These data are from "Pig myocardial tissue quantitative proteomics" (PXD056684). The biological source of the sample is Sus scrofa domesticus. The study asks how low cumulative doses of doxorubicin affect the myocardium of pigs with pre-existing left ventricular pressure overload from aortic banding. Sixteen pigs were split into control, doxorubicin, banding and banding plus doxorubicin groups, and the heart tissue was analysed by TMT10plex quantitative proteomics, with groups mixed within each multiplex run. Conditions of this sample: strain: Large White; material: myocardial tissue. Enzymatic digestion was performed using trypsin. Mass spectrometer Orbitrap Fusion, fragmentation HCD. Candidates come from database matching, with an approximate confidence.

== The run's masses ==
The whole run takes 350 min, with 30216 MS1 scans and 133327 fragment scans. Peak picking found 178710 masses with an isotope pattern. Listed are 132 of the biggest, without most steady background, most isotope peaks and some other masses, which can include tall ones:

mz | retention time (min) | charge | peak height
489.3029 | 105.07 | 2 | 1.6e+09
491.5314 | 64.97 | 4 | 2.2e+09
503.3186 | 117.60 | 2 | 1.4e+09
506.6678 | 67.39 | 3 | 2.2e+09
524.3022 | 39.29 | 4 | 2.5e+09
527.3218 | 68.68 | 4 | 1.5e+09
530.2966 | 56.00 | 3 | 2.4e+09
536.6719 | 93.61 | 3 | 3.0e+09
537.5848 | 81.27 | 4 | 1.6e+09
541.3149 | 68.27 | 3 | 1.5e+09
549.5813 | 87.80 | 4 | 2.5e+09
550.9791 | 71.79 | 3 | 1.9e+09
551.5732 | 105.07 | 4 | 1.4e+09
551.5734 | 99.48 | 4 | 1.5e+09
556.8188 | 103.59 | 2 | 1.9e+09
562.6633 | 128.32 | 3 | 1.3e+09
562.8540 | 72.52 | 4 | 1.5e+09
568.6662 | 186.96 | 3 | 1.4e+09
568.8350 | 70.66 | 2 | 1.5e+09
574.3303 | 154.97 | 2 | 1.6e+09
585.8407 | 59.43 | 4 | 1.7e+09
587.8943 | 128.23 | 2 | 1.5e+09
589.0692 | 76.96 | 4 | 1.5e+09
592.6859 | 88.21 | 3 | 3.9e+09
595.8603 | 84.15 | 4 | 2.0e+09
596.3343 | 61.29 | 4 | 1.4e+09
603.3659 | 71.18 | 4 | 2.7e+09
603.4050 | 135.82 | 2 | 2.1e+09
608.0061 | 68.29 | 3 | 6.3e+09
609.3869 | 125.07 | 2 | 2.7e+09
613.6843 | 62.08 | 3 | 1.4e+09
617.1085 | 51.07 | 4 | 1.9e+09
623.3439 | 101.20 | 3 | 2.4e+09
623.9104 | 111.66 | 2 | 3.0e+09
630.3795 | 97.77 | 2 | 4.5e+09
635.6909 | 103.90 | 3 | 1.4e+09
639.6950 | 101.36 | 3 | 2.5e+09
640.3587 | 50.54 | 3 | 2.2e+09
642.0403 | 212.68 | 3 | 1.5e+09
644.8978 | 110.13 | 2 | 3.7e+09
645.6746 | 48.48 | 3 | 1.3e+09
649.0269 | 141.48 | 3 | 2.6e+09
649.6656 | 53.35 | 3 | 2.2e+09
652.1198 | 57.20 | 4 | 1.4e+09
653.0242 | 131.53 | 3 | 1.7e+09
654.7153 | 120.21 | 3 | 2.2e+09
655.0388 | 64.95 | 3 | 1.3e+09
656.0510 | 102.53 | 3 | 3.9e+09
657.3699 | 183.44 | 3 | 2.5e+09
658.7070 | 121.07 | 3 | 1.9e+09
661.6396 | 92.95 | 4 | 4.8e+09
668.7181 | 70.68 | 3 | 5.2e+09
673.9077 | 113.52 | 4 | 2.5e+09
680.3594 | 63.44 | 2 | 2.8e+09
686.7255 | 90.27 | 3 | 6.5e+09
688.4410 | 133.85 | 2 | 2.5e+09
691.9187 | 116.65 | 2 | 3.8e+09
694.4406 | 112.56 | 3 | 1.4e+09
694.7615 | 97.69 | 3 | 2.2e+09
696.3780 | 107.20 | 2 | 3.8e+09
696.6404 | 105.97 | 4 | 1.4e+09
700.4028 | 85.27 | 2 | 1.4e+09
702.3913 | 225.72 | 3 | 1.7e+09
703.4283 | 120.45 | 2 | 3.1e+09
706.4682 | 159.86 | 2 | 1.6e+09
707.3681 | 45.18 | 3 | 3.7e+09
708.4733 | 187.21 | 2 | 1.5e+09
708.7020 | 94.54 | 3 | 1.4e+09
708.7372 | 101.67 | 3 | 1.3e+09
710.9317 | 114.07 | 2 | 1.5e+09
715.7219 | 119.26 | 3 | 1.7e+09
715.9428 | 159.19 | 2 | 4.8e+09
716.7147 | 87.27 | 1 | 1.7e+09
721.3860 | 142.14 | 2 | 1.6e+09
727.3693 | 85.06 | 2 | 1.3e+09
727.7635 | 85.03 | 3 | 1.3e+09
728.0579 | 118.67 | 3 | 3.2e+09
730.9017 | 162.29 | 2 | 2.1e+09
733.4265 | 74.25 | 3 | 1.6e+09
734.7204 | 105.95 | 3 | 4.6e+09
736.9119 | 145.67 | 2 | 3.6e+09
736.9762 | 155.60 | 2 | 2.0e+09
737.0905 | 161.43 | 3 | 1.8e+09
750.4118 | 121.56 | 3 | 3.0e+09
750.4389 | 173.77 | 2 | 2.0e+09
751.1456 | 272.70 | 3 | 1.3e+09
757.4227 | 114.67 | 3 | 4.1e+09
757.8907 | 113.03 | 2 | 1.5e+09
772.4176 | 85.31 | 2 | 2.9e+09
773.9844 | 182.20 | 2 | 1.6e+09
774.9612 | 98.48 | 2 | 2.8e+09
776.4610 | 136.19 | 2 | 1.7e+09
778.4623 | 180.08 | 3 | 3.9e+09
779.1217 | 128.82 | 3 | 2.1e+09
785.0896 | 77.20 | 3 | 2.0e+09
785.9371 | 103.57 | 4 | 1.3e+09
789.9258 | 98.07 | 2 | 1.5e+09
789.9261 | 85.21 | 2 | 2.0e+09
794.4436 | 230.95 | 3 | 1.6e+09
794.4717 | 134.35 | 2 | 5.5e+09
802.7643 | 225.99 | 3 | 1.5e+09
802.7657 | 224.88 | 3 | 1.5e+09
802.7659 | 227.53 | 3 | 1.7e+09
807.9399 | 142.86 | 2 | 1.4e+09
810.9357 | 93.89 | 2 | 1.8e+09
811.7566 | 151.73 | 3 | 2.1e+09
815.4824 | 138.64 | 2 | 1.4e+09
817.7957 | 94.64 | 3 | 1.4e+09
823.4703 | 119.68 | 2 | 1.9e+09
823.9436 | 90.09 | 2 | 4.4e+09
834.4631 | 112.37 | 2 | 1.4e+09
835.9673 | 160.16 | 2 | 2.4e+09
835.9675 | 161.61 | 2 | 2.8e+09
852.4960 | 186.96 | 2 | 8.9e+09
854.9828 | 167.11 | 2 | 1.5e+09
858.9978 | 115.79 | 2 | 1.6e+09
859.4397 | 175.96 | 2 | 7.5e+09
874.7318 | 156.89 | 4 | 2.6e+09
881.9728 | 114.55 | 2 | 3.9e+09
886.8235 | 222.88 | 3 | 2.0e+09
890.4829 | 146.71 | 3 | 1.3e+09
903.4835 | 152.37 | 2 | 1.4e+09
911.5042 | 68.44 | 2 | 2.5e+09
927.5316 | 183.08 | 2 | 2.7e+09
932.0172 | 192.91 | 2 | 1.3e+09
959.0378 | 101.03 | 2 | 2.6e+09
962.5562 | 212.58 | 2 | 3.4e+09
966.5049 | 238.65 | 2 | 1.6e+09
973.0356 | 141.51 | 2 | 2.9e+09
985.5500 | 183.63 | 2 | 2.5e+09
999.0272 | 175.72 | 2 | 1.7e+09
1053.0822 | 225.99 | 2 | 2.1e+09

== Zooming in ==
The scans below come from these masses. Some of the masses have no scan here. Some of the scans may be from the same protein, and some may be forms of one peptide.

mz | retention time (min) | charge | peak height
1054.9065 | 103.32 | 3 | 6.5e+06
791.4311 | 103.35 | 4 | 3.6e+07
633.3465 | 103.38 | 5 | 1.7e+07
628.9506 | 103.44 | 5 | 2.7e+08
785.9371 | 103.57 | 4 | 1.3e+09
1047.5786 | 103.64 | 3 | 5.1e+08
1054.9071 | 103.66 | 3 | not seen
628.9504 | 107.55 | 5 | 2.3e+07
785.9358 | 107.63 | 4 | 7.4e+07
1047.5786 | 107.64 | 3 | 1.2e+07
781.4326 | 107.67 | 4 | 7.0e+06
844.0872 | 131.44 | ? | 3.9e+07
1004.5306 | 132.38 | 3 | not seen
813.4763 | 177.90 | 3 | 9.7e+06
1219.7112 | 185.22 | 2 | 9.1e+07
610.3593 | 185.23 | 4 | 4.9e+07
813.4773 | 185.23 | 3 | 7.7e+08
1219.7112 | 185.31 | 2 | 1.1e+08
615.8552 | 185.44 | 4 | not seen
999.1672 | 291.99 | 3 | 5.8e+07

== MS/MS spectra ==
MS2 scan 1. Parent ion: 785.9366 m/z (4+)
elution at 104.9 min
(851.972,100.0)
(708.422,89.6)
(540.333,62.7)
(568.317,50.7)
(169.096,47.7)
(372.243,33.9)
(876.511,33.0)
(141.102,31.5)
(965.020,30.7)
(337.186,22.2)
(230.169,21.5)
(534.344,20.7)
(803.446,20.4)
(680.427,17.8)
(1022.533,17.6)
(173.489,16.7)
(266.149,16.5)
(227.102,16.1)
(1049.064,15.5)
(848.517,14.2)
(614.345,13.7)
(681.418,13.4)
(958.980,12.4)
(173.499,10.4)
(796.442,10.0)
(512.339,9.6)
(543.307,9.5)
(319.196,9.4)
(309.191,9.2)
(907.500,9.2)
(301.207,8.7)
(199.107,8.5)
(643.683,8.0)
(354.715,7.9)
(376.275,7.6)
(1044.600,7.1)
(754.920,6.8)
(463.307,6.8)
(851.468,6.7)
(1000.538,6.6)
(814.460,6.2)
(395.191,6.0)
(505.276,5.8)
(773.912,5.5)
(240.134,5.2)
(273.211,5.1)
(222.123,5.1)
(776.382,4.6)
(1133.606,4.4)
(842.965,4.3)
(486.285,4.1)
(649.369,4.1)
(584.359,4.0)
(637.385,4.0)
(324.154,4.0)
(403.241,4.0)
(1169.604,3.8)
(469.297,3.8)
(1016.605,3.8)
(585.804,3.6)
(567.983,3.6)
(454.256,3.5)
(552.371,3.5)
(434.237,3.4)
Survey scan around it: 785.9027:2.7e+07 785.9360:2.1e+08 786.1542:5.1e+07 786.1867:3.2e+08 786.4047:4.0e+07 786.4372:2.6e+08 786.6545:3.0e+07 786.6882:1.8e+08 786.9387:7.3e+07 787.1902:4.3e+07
Candidates: {"(tmt)-AAPAPAPAPAPAPEPPK(tmt)EPEFDASK(tmt)": "confident, 99%"}
Source protein: Myosin light chain 3 (MYL3, A0A8D1E7N7)
Fragment assignments: 851.972 [y11++], 708.422 [b6+], 540.333 [b4+], 568.317 [y11+++], 169.096 [AP internal], 372.243 [b2+], 876.511 [b8+], 141.102 [AP-CO internal], 965.020 [y13++], 337.186 [APAP internal], 230.169 [whole tag], 534.344 [y3+], 803.446 [y10++], 680.427 [a6+], 1022.533 [y7+], 266.149 [PAP internal], 227.102 [PE internal], 1049.064 [y15++], 848.517 [a8+], 796.442 [y5+], 512.339 [a4+], 301.207 [b1+], 199.107 [PE-CO internal], 643.683 [y13+++], 376.275 [y1+], 1044.600 [b10+], 754.920 [y9++], 463.307 [y2+], 1000.538 [y14++], 395.191 [PAPE internal], 505.276 [PAPAPA internal], 240.134 [APA internal], 273.211 [a1+], 842.965 [y11-H2O++], 649.369 [y4+], 584.359 [PK(tmt)E internal], 637.385 [b5+], 324.154 [PEP internal], 469.297 [b3+], 1016.605 [a10+], 552.371 [PPK(tmt) internal], 434.237 [PAPAP internal]

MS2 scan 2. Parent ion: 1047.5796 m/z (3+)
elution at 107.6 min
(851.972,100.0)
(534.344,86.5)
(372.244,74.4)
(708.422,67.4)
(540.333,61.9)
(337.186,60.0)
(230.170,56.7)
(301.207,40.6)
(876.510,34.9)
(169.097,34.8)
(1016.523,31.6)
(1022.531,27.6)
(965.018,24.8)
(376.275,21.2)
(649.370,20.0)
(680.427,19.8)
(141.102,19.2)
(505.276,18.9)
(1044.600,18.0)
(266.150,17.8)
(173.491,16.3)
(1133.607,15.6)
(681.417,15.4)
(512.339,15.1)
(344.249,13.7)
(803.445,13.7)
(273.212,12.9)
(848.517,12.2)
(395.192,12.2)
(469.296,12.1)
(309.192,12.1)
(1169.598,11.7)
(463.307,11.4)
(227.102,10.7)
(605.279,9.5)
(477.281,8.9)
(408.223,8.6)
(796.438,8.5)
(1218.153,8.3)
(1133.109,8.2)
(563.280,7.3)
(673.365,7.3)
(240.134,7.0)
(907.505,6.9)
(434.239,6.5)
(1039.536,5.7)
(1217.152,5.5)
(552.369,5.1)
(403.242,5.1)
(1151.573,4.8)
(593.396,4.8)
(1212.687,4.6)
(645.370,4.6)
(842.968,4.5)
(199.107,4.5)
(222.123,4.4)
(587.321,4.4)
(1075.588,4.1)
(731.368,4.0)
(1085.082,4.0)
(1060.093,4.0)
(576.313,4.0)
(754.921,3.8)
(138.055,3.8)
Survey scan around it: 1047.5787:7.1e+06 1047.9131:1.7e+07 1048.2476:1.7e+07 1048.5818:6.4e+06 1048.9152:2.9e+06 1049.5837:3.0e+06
Same neutral mass as scan 1, in a different charge state, but 3 min later. Shared peaks include that scan's y3+, y4+, y5+, y7+, y9++, y10++, y11++ and y13++.
Candidates: {"(tmt)-AAPAPAPAPAPAPEPPK(tmt)EPEFDASK(tmt)": "confident, 99%"}
Source protein: Myosin light chain 3 (MYL3, A0A8D1E7N7)
Fragment assignments: 851.972 [y11++], 534.344 [y3+], 372.244 [b2+], 708.422 [b6+], 540.333 [b4+], 337.186 [APAP internal], 230.170 [whole tag], 301.207 [b1+], 876.510 [b8+], 169.097 [AP internal], 1022.531 [y7+], 965.018 [y13++], 376.275 [y1+], 649.370 [y4+], 680.427 [a6+], 141.102 [AP-CO internal], 505.276 [PAPAPA internal], 1044.600 [b10+], 266.150 [PAP internal], 1133.607 [y17++ iso1], 512.339 [a4+], 344.249 [a2+], 803.445 [y10++], 273.212 [a1+], 848.517 [a8+], 395.192 [PAPE internal], 469.296 [b3+], 463.307 [y2+], 227.102 [PE internal], 796.438 [y5+], 1133.109 [y17++], 563.280 [PAPAPE internal], 240.134 [APA internal], 907.505 [PEPPK(tmt)E internal], 434.239 [PAPAP internal], 1217.152 [y19++], 552.369 [PPK(tmt) internal], 1151.573 [y8+], 1212.687 [b12+], 842.968 [y11-H2O++], 199.107 [PE-CO internal], 1075.588 [y16-H2O++], 1060.093 [b18++], 754.921 [y9++]

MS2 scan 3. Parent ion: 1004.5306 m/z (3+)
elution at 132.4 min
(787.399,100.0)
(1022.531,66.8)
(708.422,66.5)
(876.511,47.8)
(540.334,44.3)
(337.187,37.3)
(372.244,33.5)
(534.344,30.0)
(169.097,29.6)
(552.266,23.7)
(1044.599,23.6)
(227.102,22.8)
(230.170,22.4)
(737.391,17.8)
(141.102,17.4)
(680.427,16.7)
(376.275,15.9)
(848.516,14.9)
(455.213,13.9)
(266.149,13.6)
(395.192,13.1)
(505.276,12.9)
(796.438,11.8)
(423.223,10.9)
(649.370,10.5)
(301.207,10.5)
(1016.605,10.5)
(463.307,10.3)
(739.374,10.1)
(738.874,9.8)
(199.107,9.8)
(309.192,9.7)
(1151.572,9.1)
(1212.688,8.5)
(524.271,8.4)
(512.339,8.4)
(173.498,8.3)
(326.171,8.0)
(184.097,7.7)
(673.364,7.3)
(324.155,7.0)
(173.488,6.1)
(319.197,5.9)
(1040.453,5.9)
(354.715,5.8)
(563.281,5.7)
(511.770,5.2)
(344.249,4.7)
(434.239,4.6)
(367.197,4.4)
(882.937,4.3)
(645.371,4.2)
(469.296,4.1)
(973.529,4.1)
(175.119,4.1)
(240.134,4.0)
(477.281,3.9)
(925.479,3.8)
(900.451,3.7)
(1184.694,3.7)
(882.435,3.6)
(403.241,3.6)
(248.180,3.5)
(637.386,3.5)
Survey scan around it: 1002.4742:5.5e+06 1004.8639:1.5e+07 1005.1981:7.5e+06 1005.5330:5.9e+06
Against scan 2, this peptide measures about 129.15 Da lighter. The peaks in common include scan 2's b12+, y1+, y2+, y3+, y4+, y5+, y7+ and y8+. Moved by the same mass, divided by the ion's charge: that scan's y10++ to 738.874, y11++ to 787.399, y13++ to 900.451.
Candidates: {"(tmt)-AAPAPAPAPAPAPEPPK(succ)EPEFDASK(tmt)": "fairly confident, 85%"}
Source protein: Myosin light chain 3 (MYL3, A0A8D1E7N7)
Fragment assignments: 787.399 [y11++], 1022.531 [y7+], 708.422 [b6+], 876.511 [b8+], 540.334 [b4+], 337.187 [APAP internal], 372.244 [b2+], 534.344 [y3+], 169.097 [AP internal], 552.266 [EPPK(succ) internal], 1044.599 [b10+], 227.102 [PE internal], 230.170 [whole tag], 141.102 [AP-CO internal], 680.427 [a6+], 376.275 [y1+], 848.516 [a8+], 455.213 [PK(succ)E internal], 266.149 [PAP internal], 395.192 [PAPE internal], 505.276 [PAPAPA internal], 796.438 [y5+], 423.223 [PPK(succ) internal], 649.370 [y4+], 301.207 [b1+], 1016.605 [a10+], 463.307 [y2+], 739.374 [y10++ iso1], 738.874 [y10++], 199.107 [PE-CO internal], 1151.572 [y8+], 1212.688 [b12+], 512.339 [a4+], 326.171 [PK(succ) internal], 324.155 [PEP internal], 563.281 [PAPAPE internal], 511.770 [y7++], 344.249 [a2+], 434.239 [PAPAP internal], 469.296 [b3+], 240.134 [APA internal], 925.479 [y6+], 900.451 [y13++], 1184.694 [a12+], 637.386 [b5+]

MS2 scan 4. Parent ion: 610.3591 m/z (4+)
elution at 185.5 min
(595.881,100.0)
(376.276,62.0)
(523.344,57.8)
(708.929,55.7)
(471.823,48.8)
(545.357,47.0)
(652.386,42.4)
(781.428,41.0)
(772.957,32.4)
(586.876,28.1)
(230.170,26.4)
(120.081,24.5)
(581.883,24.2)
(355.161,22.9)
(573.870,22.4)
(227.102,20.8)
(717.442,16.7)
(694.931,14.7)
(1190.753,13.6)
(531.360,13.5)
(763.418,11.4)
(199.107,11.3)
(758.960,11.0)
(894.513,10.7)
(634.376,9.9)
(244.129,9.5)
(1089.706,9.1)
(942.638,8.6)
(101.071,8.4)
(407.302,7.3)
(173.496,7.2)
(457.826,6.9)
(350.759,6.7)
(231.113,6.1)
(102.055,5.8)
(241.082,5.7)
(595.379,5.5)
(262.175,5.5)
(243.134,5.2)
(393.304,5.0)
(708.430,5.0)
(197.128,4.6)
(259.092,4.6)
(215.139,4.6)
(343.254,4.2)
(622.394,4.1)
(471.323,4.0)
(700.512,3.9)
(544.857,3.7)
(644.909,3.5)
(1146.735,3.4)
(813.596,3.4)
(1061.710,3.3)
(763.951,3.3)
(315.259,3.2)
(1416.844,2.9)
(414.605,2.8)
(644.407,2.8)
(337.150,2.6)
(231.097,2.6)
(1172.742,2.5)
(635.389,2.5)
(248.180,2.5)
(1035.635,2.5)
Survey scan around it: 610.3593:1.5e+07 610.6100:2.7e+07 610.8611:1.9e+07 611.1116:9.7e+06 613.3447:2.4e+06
Candidates: {"(tmt)-IK(tmt)IEFTPEQIEEFK(tmt)": "confident, 99%"}
Source protein: Myosin light chain 3 (MYL3, A0A8D1E7N7)
Fragment assignments: 595.881 [b6++], 376.276 [y1+], 523.344 [y2+], 708.929 [b8++], 471.823 [b4++], 545.357 [b5++], 652.386 [y3+], 781.428 [y4+], 772.957 [b9++], 586.876 [b6-H2O++], 230.170 [whole tag], 120.081 [immonium F], 355.161 [PEQ internal], 227.102 [PE internal], 1190.753 [b6+], 763.418 [y4-H2O+], 199.107 [TP internal], 894.513 [y5+], 634.376 [y3-H2O+], 1089.706 [b5+], 942.638 [b4+], 101.071 [immonium Q], 407.302 [b3++], 350.759 [b2++], 102.055 [immonium E], 241.082 [EE-H2O internal], 262.175 [y2++], 243.134 [IE internal], 259.092 [EE internal], 215.139 [IE-CO internal], 343.254 [b1+], 700.512 [b2+], 644.909 [b7++ iso1], 813.596 [b3+], 1061.710 [a5+], 763.951 [b9-H2O++], 315.259 [a1+], 1416.844 [b8+], 644.407 [b7++], 337.150 [PEQ-H2O internal], 231.097 [EE-CO internal], 1172.742 [b6-H2O+]

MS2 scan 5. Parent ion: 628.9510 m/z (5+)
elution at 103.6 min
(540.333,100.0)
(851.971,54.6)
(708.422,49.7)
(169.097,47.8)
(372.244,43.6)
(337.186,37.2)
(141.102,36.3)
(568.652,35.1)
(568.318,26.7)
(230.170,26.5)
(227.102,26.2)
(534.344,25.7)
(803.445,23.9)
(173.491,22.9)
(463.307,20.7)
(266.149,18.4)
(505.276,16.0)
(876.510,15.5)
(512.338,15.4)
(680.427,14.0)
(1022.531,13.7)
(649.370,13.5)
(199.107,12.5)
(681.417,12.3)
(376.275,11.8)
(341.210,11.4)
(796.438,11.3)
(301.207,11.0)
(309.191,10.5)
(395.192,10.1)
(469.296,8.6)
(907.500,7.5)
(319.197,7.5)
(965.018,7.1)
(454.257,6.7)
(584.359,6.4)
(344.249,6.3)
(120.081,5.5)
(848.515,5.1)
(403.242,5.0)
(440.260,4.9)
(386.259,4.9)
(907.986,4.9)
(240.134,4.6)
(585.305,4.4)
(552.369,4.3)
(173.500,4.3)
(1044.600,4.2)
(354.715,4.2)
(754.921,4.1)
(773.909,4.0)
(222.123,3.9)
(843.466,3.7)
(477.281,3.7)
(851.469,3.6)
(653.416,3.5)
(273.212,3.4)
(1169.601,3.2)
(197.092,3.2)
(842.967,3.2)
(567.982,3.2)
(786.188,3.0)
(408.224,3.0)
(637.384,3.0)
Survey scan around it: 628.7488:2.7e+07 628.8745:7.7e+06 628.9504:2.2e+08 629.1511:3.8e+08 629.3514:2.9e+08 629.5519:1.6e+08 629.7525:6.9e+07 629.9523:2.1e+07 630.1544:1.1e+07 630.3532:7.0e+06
The same neutral mass as scan 1, in a different charge state. The peaks in common include that scan's y4+, y5+, y7+, y9++, y10++, y11++, y11+++ and y13++.
Candidates: {"(tmt)-AAPAPAPAPAPAPEPPK(tmt)EPEFDASK(tmt)": "confident, 99%"}
Source protein: Myosin light chain 3 (MYL3, A0A8D1E7N7)
Fragment assignments: 540.333 [b4+], 851.971 [y11++], 708.422 [b6+], 169.097 [AP internal], 372.244 [b2+], 337.186 [APAP internal], 141.102 [AP-CO internal], 568.652 [y11+++ iso1], 568.318 [y11+++], 230.170 [whole tag], 227.102 [PE internal], 534.344 [y3+], 803.445 [y10++], 463.307 [y2+], 266.149 [PAP internal], 505.276 [PAPAPA internal], 876.510 [b8+], 512.338 [a4+], 680.427 [a6+], 1022.531 [y7+], 649.370 [y4+], 199.107 [PE-CO internal], 376.275 [y1+], 796.438 [y5+], 301.207 [b1+], 395.192 [PAPE internal], 469.296 [b3+], 907.500 [PEPPK(tmt)E internal], 965.018 [y13++], 584.359 [PK(tmt)E internal], 344.249 [a2+], 120.081 [immonium F], 848.515 [a8+], 907.986 [y12-NH3++], 240.134 [APA internal], 552.369 [PPK(tmt) internal], 1044.600 [b10+], 754.921 [y9++], 843.466 [y11-NH3++], 273.212 [a1+], 842.967 [y11-H2O++], 637.384 [b5+]

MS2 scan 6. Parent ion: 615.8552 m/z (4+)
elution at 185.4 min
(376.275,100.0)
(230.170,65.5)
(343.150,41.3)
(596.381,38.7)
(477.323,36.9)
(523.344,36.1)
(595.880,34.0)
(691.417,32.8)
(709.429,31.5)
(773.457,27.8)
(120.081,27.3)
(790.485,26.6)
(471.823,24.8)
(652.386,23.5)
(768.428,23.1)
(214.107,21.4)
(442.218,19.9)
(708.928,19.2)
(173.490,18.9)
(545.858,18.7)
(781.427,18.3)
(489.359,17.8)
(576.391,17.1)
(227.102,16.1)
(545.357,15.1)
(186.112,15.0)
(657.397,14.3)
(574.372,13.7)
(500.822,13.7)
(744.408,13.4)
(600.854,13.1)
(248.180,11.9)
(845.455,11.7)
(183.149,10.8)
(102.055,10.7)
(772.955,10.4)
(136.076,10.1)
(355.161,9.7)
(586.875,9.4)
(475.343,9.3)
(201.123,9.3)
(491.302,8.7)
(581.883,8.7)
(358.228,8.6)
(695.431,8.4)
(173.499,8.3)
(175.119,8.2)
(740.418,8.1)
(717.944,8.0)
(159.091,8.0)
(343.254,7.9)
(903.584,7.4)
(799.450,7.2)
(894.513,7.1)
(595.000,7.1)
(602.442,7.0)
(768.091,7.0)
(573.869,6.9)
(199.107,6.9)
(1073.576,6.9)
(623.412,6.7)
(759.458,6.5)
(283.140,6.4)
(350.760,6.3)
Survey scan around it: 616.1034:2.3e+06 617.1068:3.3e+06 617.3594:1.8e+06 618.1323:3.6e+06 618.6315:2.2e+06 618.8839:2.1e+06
Against scan 4, the neutral mass is about 21.98 Da heavier. Shared peaks include that scan's b4++, b5++, b6++, b8++, b9++, y1+, y2+ and y3+.
Candidates: {"(tmt)-IK(tmt)IEFTPEQIEEFK(tmt) + a sodium ion in place of a proton (+21.982 Da) (site open)": "fairly confident, 90%"}
Source protein: Myosin light chain 3 (MYL3, A0A8D1E7N7)
Fragment assignments: 376.275 [y1+], 230.170 [whole tag], 596.381 [b6++ iso1], 523.344 [y2+], 595.880 [b6++], 709.429 [b8++ iso1], 120.081 [immonium F], 471.823 [b4++], 652.386 [y3+], 708.928 [b8++], 545.858 [b5++ iso1], 545.357 [b5++], 102.055 [immonium E], 772.955 [b9++], 355.161 [PEQ internal], 586.875 [b6-H2O++], 343.254 [b1+], 350.760 [b2++]

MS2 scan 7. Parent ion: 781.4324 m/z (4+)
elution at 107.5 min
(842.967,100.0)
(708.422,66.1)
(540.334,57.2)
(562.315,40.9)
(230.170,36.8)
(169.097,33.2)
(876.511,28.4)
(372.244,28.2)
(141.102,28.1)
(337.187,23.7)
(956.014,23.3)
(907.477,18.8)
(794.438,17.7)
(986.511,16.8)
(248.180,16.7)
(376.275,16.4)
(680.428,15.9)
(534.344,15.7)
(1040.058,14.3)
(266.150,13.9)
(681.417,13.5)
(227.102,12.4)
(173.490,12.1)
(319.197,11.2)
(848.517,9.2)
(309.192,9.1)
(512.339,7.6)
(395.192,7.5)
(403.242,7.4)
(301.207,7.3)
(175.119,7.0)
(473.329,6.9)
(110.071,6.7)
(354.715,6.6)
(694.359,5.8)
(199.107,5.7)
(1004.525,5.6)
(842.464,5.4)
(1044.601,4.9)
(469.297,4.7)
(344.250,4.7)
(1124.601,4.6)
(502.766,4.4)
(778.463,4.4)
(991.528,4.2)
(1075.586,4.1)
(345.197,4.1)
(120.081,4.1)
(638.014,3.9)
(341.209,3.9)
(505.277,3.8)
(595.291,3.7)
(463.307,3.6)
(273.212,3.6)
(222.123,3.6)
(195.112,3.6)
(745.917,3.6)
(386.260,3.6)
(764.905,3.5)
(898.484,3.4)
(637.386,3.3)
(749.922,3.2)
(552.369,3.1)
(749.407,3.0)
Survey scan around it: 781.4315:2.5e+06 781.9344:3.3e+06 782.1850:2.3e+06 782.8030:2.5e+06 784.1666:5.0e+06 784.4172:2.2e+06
Candidates: {"(tmt)-AAPAPAPAPAPAPEPPK(tmt)EPEFD(-h2o)ASK(tmt)": "tentative, 50%", "(tmt)-AAPAPAPAPAPAPEPPK(tmt)EPE(-h2o)FDASK(tmt)": "tentative, 40%"}
These differ only in where the modification sits.
Source protein: Myosin light chain 3 (MYL3, A0A8D1E7N7)
Fragment assignments, taking the likeliest candidate: 842.967 [y11++], 708.422 [b6+], 540.334 [b4+], 562.315 [y11+++], 230.170 [whole tag], 169.097 [AP internal], 876.511 [b8+], 372.244 [b2+], 141.102 [AP-CO internal], 337.187 [APAP internal], 956.014 [y13++], 907.477 [y6+], 794.438 [y10++], 986.511 [y7-H2O+], 376.275 [y1+], 680.428 [a6+], 534.344 [y3+], 1040.058 [y15++], 266.150 [PAP internal], 681.417 [EPPK(tmt) internal], 227.102 [PE internal], 848.517 [a8+], 512.339 [a4+], 395.192 [PAPE internal], 301.207 [b1+], 199.107 [PE-CO internal], 1004.525 [y7+], 1044.601 [b10+], 469.297 [b3+], 344.250 [a2+], 502.766 [y7++], 778.463 [PEPPK(tmt) internal], 991.528 [y14++], 1075.586 [y16++], 120.081 [immonium F], 505.277 [PAPAPA internal], 463.307 [y2+], 273.212 [a1+], 195.112 [PP internal], 745.917 [y9++], 898.484 [y12-H2O++], 637.386 [b5+], 552.369 [PPK(tmt) internal]

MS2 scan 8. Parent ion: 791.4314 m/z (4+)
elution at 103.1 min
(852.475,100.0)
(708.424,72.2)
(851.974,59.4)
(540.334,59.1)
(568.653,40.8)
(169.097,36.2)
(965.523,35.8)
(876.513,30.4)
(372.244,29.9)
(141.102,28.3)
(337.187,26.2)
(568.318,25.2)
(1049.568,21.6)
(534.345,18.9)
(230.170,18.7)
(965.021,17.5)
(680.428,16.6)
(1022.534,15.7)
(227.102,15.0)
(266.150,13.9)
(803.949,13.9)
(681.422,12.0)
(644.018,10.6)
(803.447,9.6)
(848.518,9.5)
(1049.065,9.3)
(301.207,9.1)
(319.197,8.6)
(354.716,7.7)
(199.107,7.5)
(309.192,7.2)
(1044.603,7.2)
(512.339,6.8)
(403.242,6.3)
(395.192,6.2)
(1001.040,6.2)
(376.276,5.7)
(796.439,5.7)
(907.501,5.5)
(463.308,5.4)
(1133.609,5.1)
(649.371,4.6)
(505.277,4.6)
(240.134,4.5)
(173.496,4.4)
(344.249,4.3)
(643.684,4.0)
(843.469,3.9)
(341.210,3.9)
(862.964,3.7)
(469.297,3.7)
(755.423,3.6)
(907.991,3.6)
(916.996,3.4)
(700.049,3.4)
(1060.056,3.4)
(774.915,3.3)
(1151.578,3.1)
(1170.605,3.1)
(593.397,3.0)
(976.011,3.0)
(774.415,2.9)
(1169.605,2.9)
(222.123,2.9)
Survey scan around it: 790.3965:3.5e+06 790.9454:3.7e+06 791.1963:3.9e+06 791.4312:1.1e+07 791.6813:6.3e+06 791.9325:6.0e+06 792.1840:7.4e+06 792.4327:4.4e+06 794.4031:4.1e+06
Relative to scan 5, the neutral mass is about 21.98 Da heavier. The peaks in common include that scan's y2+, y3+, y4+, y5+, y7+, y10++, y11++ and y11+++. Moved by the same mass, divided by the ion's charge: scan 5's y13++ to 976.011.
Candidates: {"(tmt)-AAPAPAPAPAPAPEPPK(tmt)EPEFDASK(tmt), carrying a sodium ion in place of a proton (+21.982 Da) at an undetermined site": "fairly confident, 90%"}
Source protein: Myosin light chain 3 (MYL3, A0A8D1E7N7)
Fragment assignments: 852.475 [y11++ iso1], 708.424 [b6+], 851.974 [y11++], 540.334 [b4+], 568.653 [y11+++ iso1], 169.097 [AP internal], 876.513 [b8+], 372.244 [b2+], 141.102 [AP-CO internal], 337.187 [APAP internal], 568.318 [y11+++], 534.345 [y3+], 230.170 [whole tag], 680.428 [a6+], 1022.534 [y7+], 227.102 [EP internal], 266.150 [PAP internal], 803.949 [y10++ iso1], 803.447 [y10++], 848.518 [a8+], 301.207 [b1+], 199.107 [EP-CO internal], 1044.603 [b10+], 512.339 [a4+], 376.276 [y1+], 796.439 [y5+], 463.308 [y2+], 649.371 [y4+], 505.277 [PAPAPA internal], 240.134 [APA internal], 344.249 [a2+], 469.297 [b3+], 1060.056 [y15++], 1151.578 [y8+], 1170.605 [y18-H2O++], 976.011 [y13++]

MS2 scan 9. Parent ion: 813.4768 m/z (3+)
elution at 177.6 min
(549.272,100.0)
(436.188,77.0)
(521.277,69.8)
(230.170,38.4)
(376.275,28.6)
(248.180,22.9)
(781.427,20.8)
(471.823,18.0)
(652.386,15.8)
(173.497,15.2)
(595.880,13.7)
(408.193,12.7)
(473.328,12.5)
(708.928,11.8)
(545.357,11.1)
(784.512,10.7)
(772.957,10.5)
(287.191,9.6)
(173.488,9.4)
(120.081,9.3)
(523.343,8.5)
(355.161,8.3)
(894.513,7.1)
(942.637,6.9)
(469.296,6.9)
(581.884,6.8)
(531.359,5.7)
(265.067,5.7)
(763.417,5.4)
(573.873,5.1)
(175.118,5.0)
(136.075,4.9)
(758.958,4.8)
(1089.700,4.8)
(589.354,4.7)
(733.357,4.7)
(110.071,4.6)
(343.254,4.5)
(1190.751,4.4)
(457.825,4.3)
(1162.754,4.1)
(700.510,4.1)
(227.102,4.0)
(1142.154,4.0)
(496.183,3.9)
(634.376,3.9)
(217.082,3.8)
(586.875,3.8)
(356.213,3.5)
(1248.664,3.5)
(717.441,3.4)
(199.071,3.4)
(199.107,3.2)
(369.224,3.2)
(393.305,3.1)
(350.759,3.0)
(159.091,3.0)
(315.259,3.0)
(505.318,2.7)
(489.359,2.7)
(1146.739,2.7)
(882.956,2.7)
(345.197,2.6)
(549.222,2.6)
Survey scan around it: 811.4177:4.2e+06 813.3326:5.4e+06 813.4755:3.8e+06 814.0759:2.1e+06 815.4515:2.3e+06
The same neutral mass as scan 4, at another charge, but 8 min earlier. Recurring here: that scan's b6++, b8++, b9++, y1+, y2+, y3+, y4+ and y5+.
Candidates: {"(tmt)-IK(tmt)IEFTPEQIEEFK(tmt)": "confident, 99%"}
Source protein: Myosin light chain 3 (MYL3, A0A8D1E7N7)
Fragment assignments: 230.170 [whole tag], 376.275 [y1+], 781.427 [y4+], 471.823 [b4++], 652.386 [y3+], 595.880 [b6++], 708.928 [b8++], 545.357 [b5++], 772.957 [b9++], 120.081 [immonium F], 523.343 [y2+], 355.161 [PEQ internal], 894.513 [y5+], 942.637 [b4+], 763.417 [y4-H2O+], 1089.700 [b5+], 343.254 [b1+], 1190.751 [b6+], 1162.754 [a6+], 700.510 [b2+], 634.376 [y3-H2O+], 586.875 [b6-H2O++], 1248.664 [y8+], 350.759 [b2++], 315.259 [a1+]

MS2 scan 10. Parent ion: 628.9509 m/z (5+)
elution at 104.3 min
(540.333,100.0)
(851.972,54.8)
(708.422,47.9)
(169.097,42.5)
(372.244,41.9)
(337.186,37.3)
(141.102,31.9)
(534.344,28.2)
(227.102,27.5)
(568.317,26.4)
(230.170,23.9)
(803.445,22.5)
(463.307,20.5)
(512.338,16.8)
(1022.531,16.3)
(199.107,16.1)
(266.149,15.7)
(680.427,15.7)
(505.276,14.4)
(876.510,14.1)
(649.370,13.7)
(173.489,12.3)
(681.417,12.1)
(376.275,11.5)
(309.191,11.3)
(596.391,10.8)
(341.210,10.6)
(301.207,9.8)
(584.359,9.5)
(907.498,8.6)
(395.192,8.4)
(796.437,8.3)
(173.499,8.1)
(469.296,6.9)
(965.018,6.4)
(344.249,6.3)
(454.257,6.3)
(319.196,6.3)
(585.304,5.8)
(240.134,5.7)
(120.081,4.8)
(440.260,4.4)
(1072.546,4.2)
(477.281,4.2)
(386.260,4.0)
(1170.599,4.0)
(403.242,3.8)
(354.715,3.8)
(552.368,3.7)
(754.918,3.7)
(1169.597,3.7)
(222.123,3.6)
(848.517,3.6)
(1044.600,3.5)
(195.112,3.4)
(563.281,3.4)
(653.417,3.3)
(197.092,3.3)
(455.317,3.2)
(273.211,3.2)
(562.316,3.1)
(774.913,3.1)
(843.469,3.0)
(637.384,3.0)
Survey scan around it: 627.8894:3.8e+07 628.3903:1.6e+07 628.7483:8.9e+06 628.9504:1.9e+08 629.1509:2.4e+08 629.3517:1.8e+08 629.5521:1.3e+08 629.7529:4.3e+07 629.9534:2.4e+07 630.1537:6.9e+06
The same precursor as scan 5. Shared peaks include that scan's y4+, y5+, y7+, y9++, y10++, y11++, y11+++ and y13++.
Candidates: {"(tmt)-AAPAPAPAPAPAPEPPK(tmt)EPEFDASK(tmt)": "confident, 99%"}
Source protein: Myosin light chain 3 (MYL3, A0A8D1E7N7)
Fragment assignments: 540.333 [b4+], 851.972 [y11++], 708.422 [b6+], 169.097 [AP internal], 372.244 [b2+], 337.186 [APAP internal], 141.102 [AP-CO internal], 534.344 [y3+], 227.102 [PE internal], 568.317 [y11+++], 230.170 [whole tag], 803.445 [y10++], 463.307 [y2+], 512.338 [a4+], 1022.531 [y7+], 199.107 [PE-CO internal], 266.149 [PAP internal], 680.427 [a6+], 505.276 [PAPAPA internal], 876.510 [b8+], 649.370 [y4+], 376.275 [y1+], 301.207 [b1+], 584.359 [PK(tmt)E internal], 395.192 [PAPE internal], 796.437 [y5+], 469.296 [b3+], 965.018 [y13++], 344.249 [a2+], 240.134 [APA internal], 120.081 [immonium F], 552.368 [PPK(tmt) internal], 754.918 [y9++], 848.517 [a8+], 1044.600 [b10+], 195.112 [PP internal], 563.281 [PAPAPE internal], 455.317 [PK(tmt) internal], 273.211 [a1+], 637.384 [b5+]

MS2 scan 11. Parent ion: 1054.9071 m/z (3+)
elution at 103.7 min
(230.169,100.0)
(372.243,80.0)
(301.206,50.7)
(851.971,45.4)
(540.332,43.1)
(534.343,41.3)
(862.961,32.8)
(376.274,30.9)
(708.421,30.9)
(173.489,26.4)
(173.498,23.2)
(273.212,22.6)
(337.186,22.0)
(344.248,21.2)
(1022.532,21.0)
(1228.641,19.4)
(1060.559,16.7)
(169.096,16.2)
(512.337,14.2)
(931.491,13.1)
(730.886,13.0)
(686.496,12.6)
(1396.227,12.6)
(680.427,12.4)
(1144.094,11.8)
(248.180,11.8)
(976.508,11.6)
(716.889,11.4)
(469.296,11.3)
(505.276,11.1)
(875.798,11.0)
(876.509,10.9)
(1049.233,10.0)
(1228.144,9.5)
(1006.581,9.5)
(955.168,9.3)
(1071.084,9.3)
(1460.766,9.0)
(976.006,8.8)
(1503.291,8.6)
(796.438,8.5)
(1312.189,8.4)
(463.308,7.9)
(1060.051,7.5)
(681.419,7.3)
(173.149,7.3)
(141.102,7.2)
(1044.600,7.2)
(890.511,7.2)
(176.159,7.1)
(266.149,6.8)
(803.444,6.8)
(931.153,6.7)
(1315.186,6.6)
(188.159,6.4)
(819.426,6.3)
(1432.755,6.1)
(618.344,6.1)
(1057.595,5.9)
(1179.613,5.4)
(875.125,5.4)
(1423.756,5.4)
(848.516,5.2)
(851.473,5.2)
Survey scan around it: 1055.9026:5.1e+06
The same neutral mass as scan 8, at another charge. The peaks in common include that scan's y2+, y3+, y5+, y7+, y10++, y11++, y13++ and y15++.
Candidates: {"(tmt)-AAPAPAPAPAPAPEPPK(tmt)EPEFDASK(tmt) plus a sodium ion in place of a proton (+21.982 Da), site not determined": "fairly confident, 90%"}
Source protein: Myosin light chain 3 (MYL3, A0A8D1E7N7)
Fragment assignments: 230.169 [whole tag], 372.243 [b2+], 301.206 [b1+], 851.971 [y11++], 540.332 [b4+], 534.343 [y3+], 376.274 [y1+], 708.421 [b6+], 273.212 [a1+], 337.186 [APAP internal], 344.248 [a2+], 1022.532 [y7+], 1228.641 [y19++ iso1], 1060.559 [y15++ iso1], 169.096 [AP internal], 512.337 [a4+], 931.491 [y23+++ iso1], 1396.227 [y23++], 680.427 [a6+], 1144.094 [y17++], 976.508 [y13++ iso1], 469.296 [b3+], 505.276 [PAPAPA internal], 876.509 [b8+], 1049.233 [parent-NH3+++], 1228.144 [y19++], 1071.084 [b18++], 1460.766 [b14+], 976.006 [y13++], 796.438 [y5+], 1312.189 [y21++], 463.308 [y2+], 1060.051 [y15++], 141.102 [AP-CO internal], 1044.600 [b10+], 266.149 [PAP internal], 803.444 [y10++], 931.153 [y23+++], 1315.186 [b22++], 1179.613 [y18++], 848.516 [a8+]

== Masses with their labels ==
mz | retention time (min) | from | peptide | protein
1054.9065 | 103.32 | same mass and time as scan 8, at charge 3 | (tmt)-AAPAPAPAPAPAPEPPK(tmt)EPEFDASK(tmt), carrying a sodium ion in place of a proton (+21.982 Da) at an undetermined site | MYL3
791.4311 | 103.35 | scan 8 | (tmt)-AAPAPAPAPAPAPEPPK(tmt)EPEFDASK(tmt) plus a sodium ion in place of a proton (+21.982 Da), site not determined | MYL3
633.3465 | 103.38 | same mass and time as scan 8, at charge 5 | (tmt)-AAPAPAPAPAPAPEPPK(tmt)EPEFDASK(tmt) + a sodium ion in place of a proton (+21.982 Da) (site open) | MYL3
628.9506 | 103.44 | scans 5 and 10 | (tmt)-AAPAPAPAPAPAPEPPK(tmt)EPEFDASK(tmt) | MYL3
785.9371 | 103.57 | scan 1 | (tmt)-AAPAPAPAPAPAPEPPK(tmt)EPEFDASK(tmt) | MYL3
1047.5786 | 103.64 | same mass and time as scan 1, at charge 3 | (tmt)-AAPAPAPAPAPAPEPPK(tmt)EPEFDASK(tmt) | MYL3
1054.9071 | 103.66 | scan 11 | (tmt)-AAPAPAPAPAPAPEPPK(tmt)EPEFDASK(tmt) with a sodium ion in place of a proton (+21.982 Da) (unlocalised) | MYL3
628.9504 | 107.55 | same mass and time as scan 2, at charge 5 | (tmt)-AAPAPAPAPAPAPEPPK(tmt)EPEFDASK(tmt) | MYL3
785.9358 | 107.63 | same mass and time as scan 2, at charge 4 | (tmt)-AAPAPAPAPAPAPEPPK(tmt)EPEFDASK(tmt) | MYL3
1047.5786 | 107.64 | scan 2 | (tmt)-AAPAPAPAPAPAPEPPK(tmt)EPEFDASK(tmt) | MYL3
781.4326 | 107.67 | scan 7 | (tmt)-AAPAPAPAPAPAPEPPK(tmt)EPEFD(-h2o)ASK(tmt) (site uncertain) | MYL3
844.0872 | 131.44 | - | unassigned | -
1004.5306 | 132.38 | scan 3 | (tmt)-AAPAPAPAPAPAPEPPK(succ)EPEFDASK(tmt) | MYL3
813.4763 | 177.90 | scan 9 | (tmt)-IK(tmt)IEFTPEQIEEFK(tmt) | MYL3
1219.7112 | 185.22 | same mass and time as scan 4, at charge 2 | (tmt)-IK(tmt)IEFTPEQIEEFK(tmt) | MYL3
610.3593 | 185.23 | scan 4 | (tmt)-IK(tmt)IEFTPEQIEEFK(tmt) | MYL3
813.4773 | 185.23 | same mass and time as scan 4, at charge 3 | (tmt)-IK(tmt)IEFTPEQIEEFK(tmt) | MYL3
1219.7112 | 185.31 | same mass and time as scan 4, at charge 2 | (tmt)-IK(tmt)IEFTPEQIEEFK(tmt) | MYL3
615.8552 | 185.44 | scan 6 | (tmt)-IK(tmt)IEFTPEQIEEFK(tmt) plus a sodium ion in place of a proton (+21.982 Da), site not determined | MYL3
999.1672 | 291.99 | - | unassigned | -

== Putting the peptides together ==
- Scans 1, 2, 3, 4, 5, 6, 7, 8, 9, 10 and 11: 2 peptides of Myosin light chain 3 (MYL3, A0A8D1E7N7). These scans cover residues 60-98 of its 238 residues.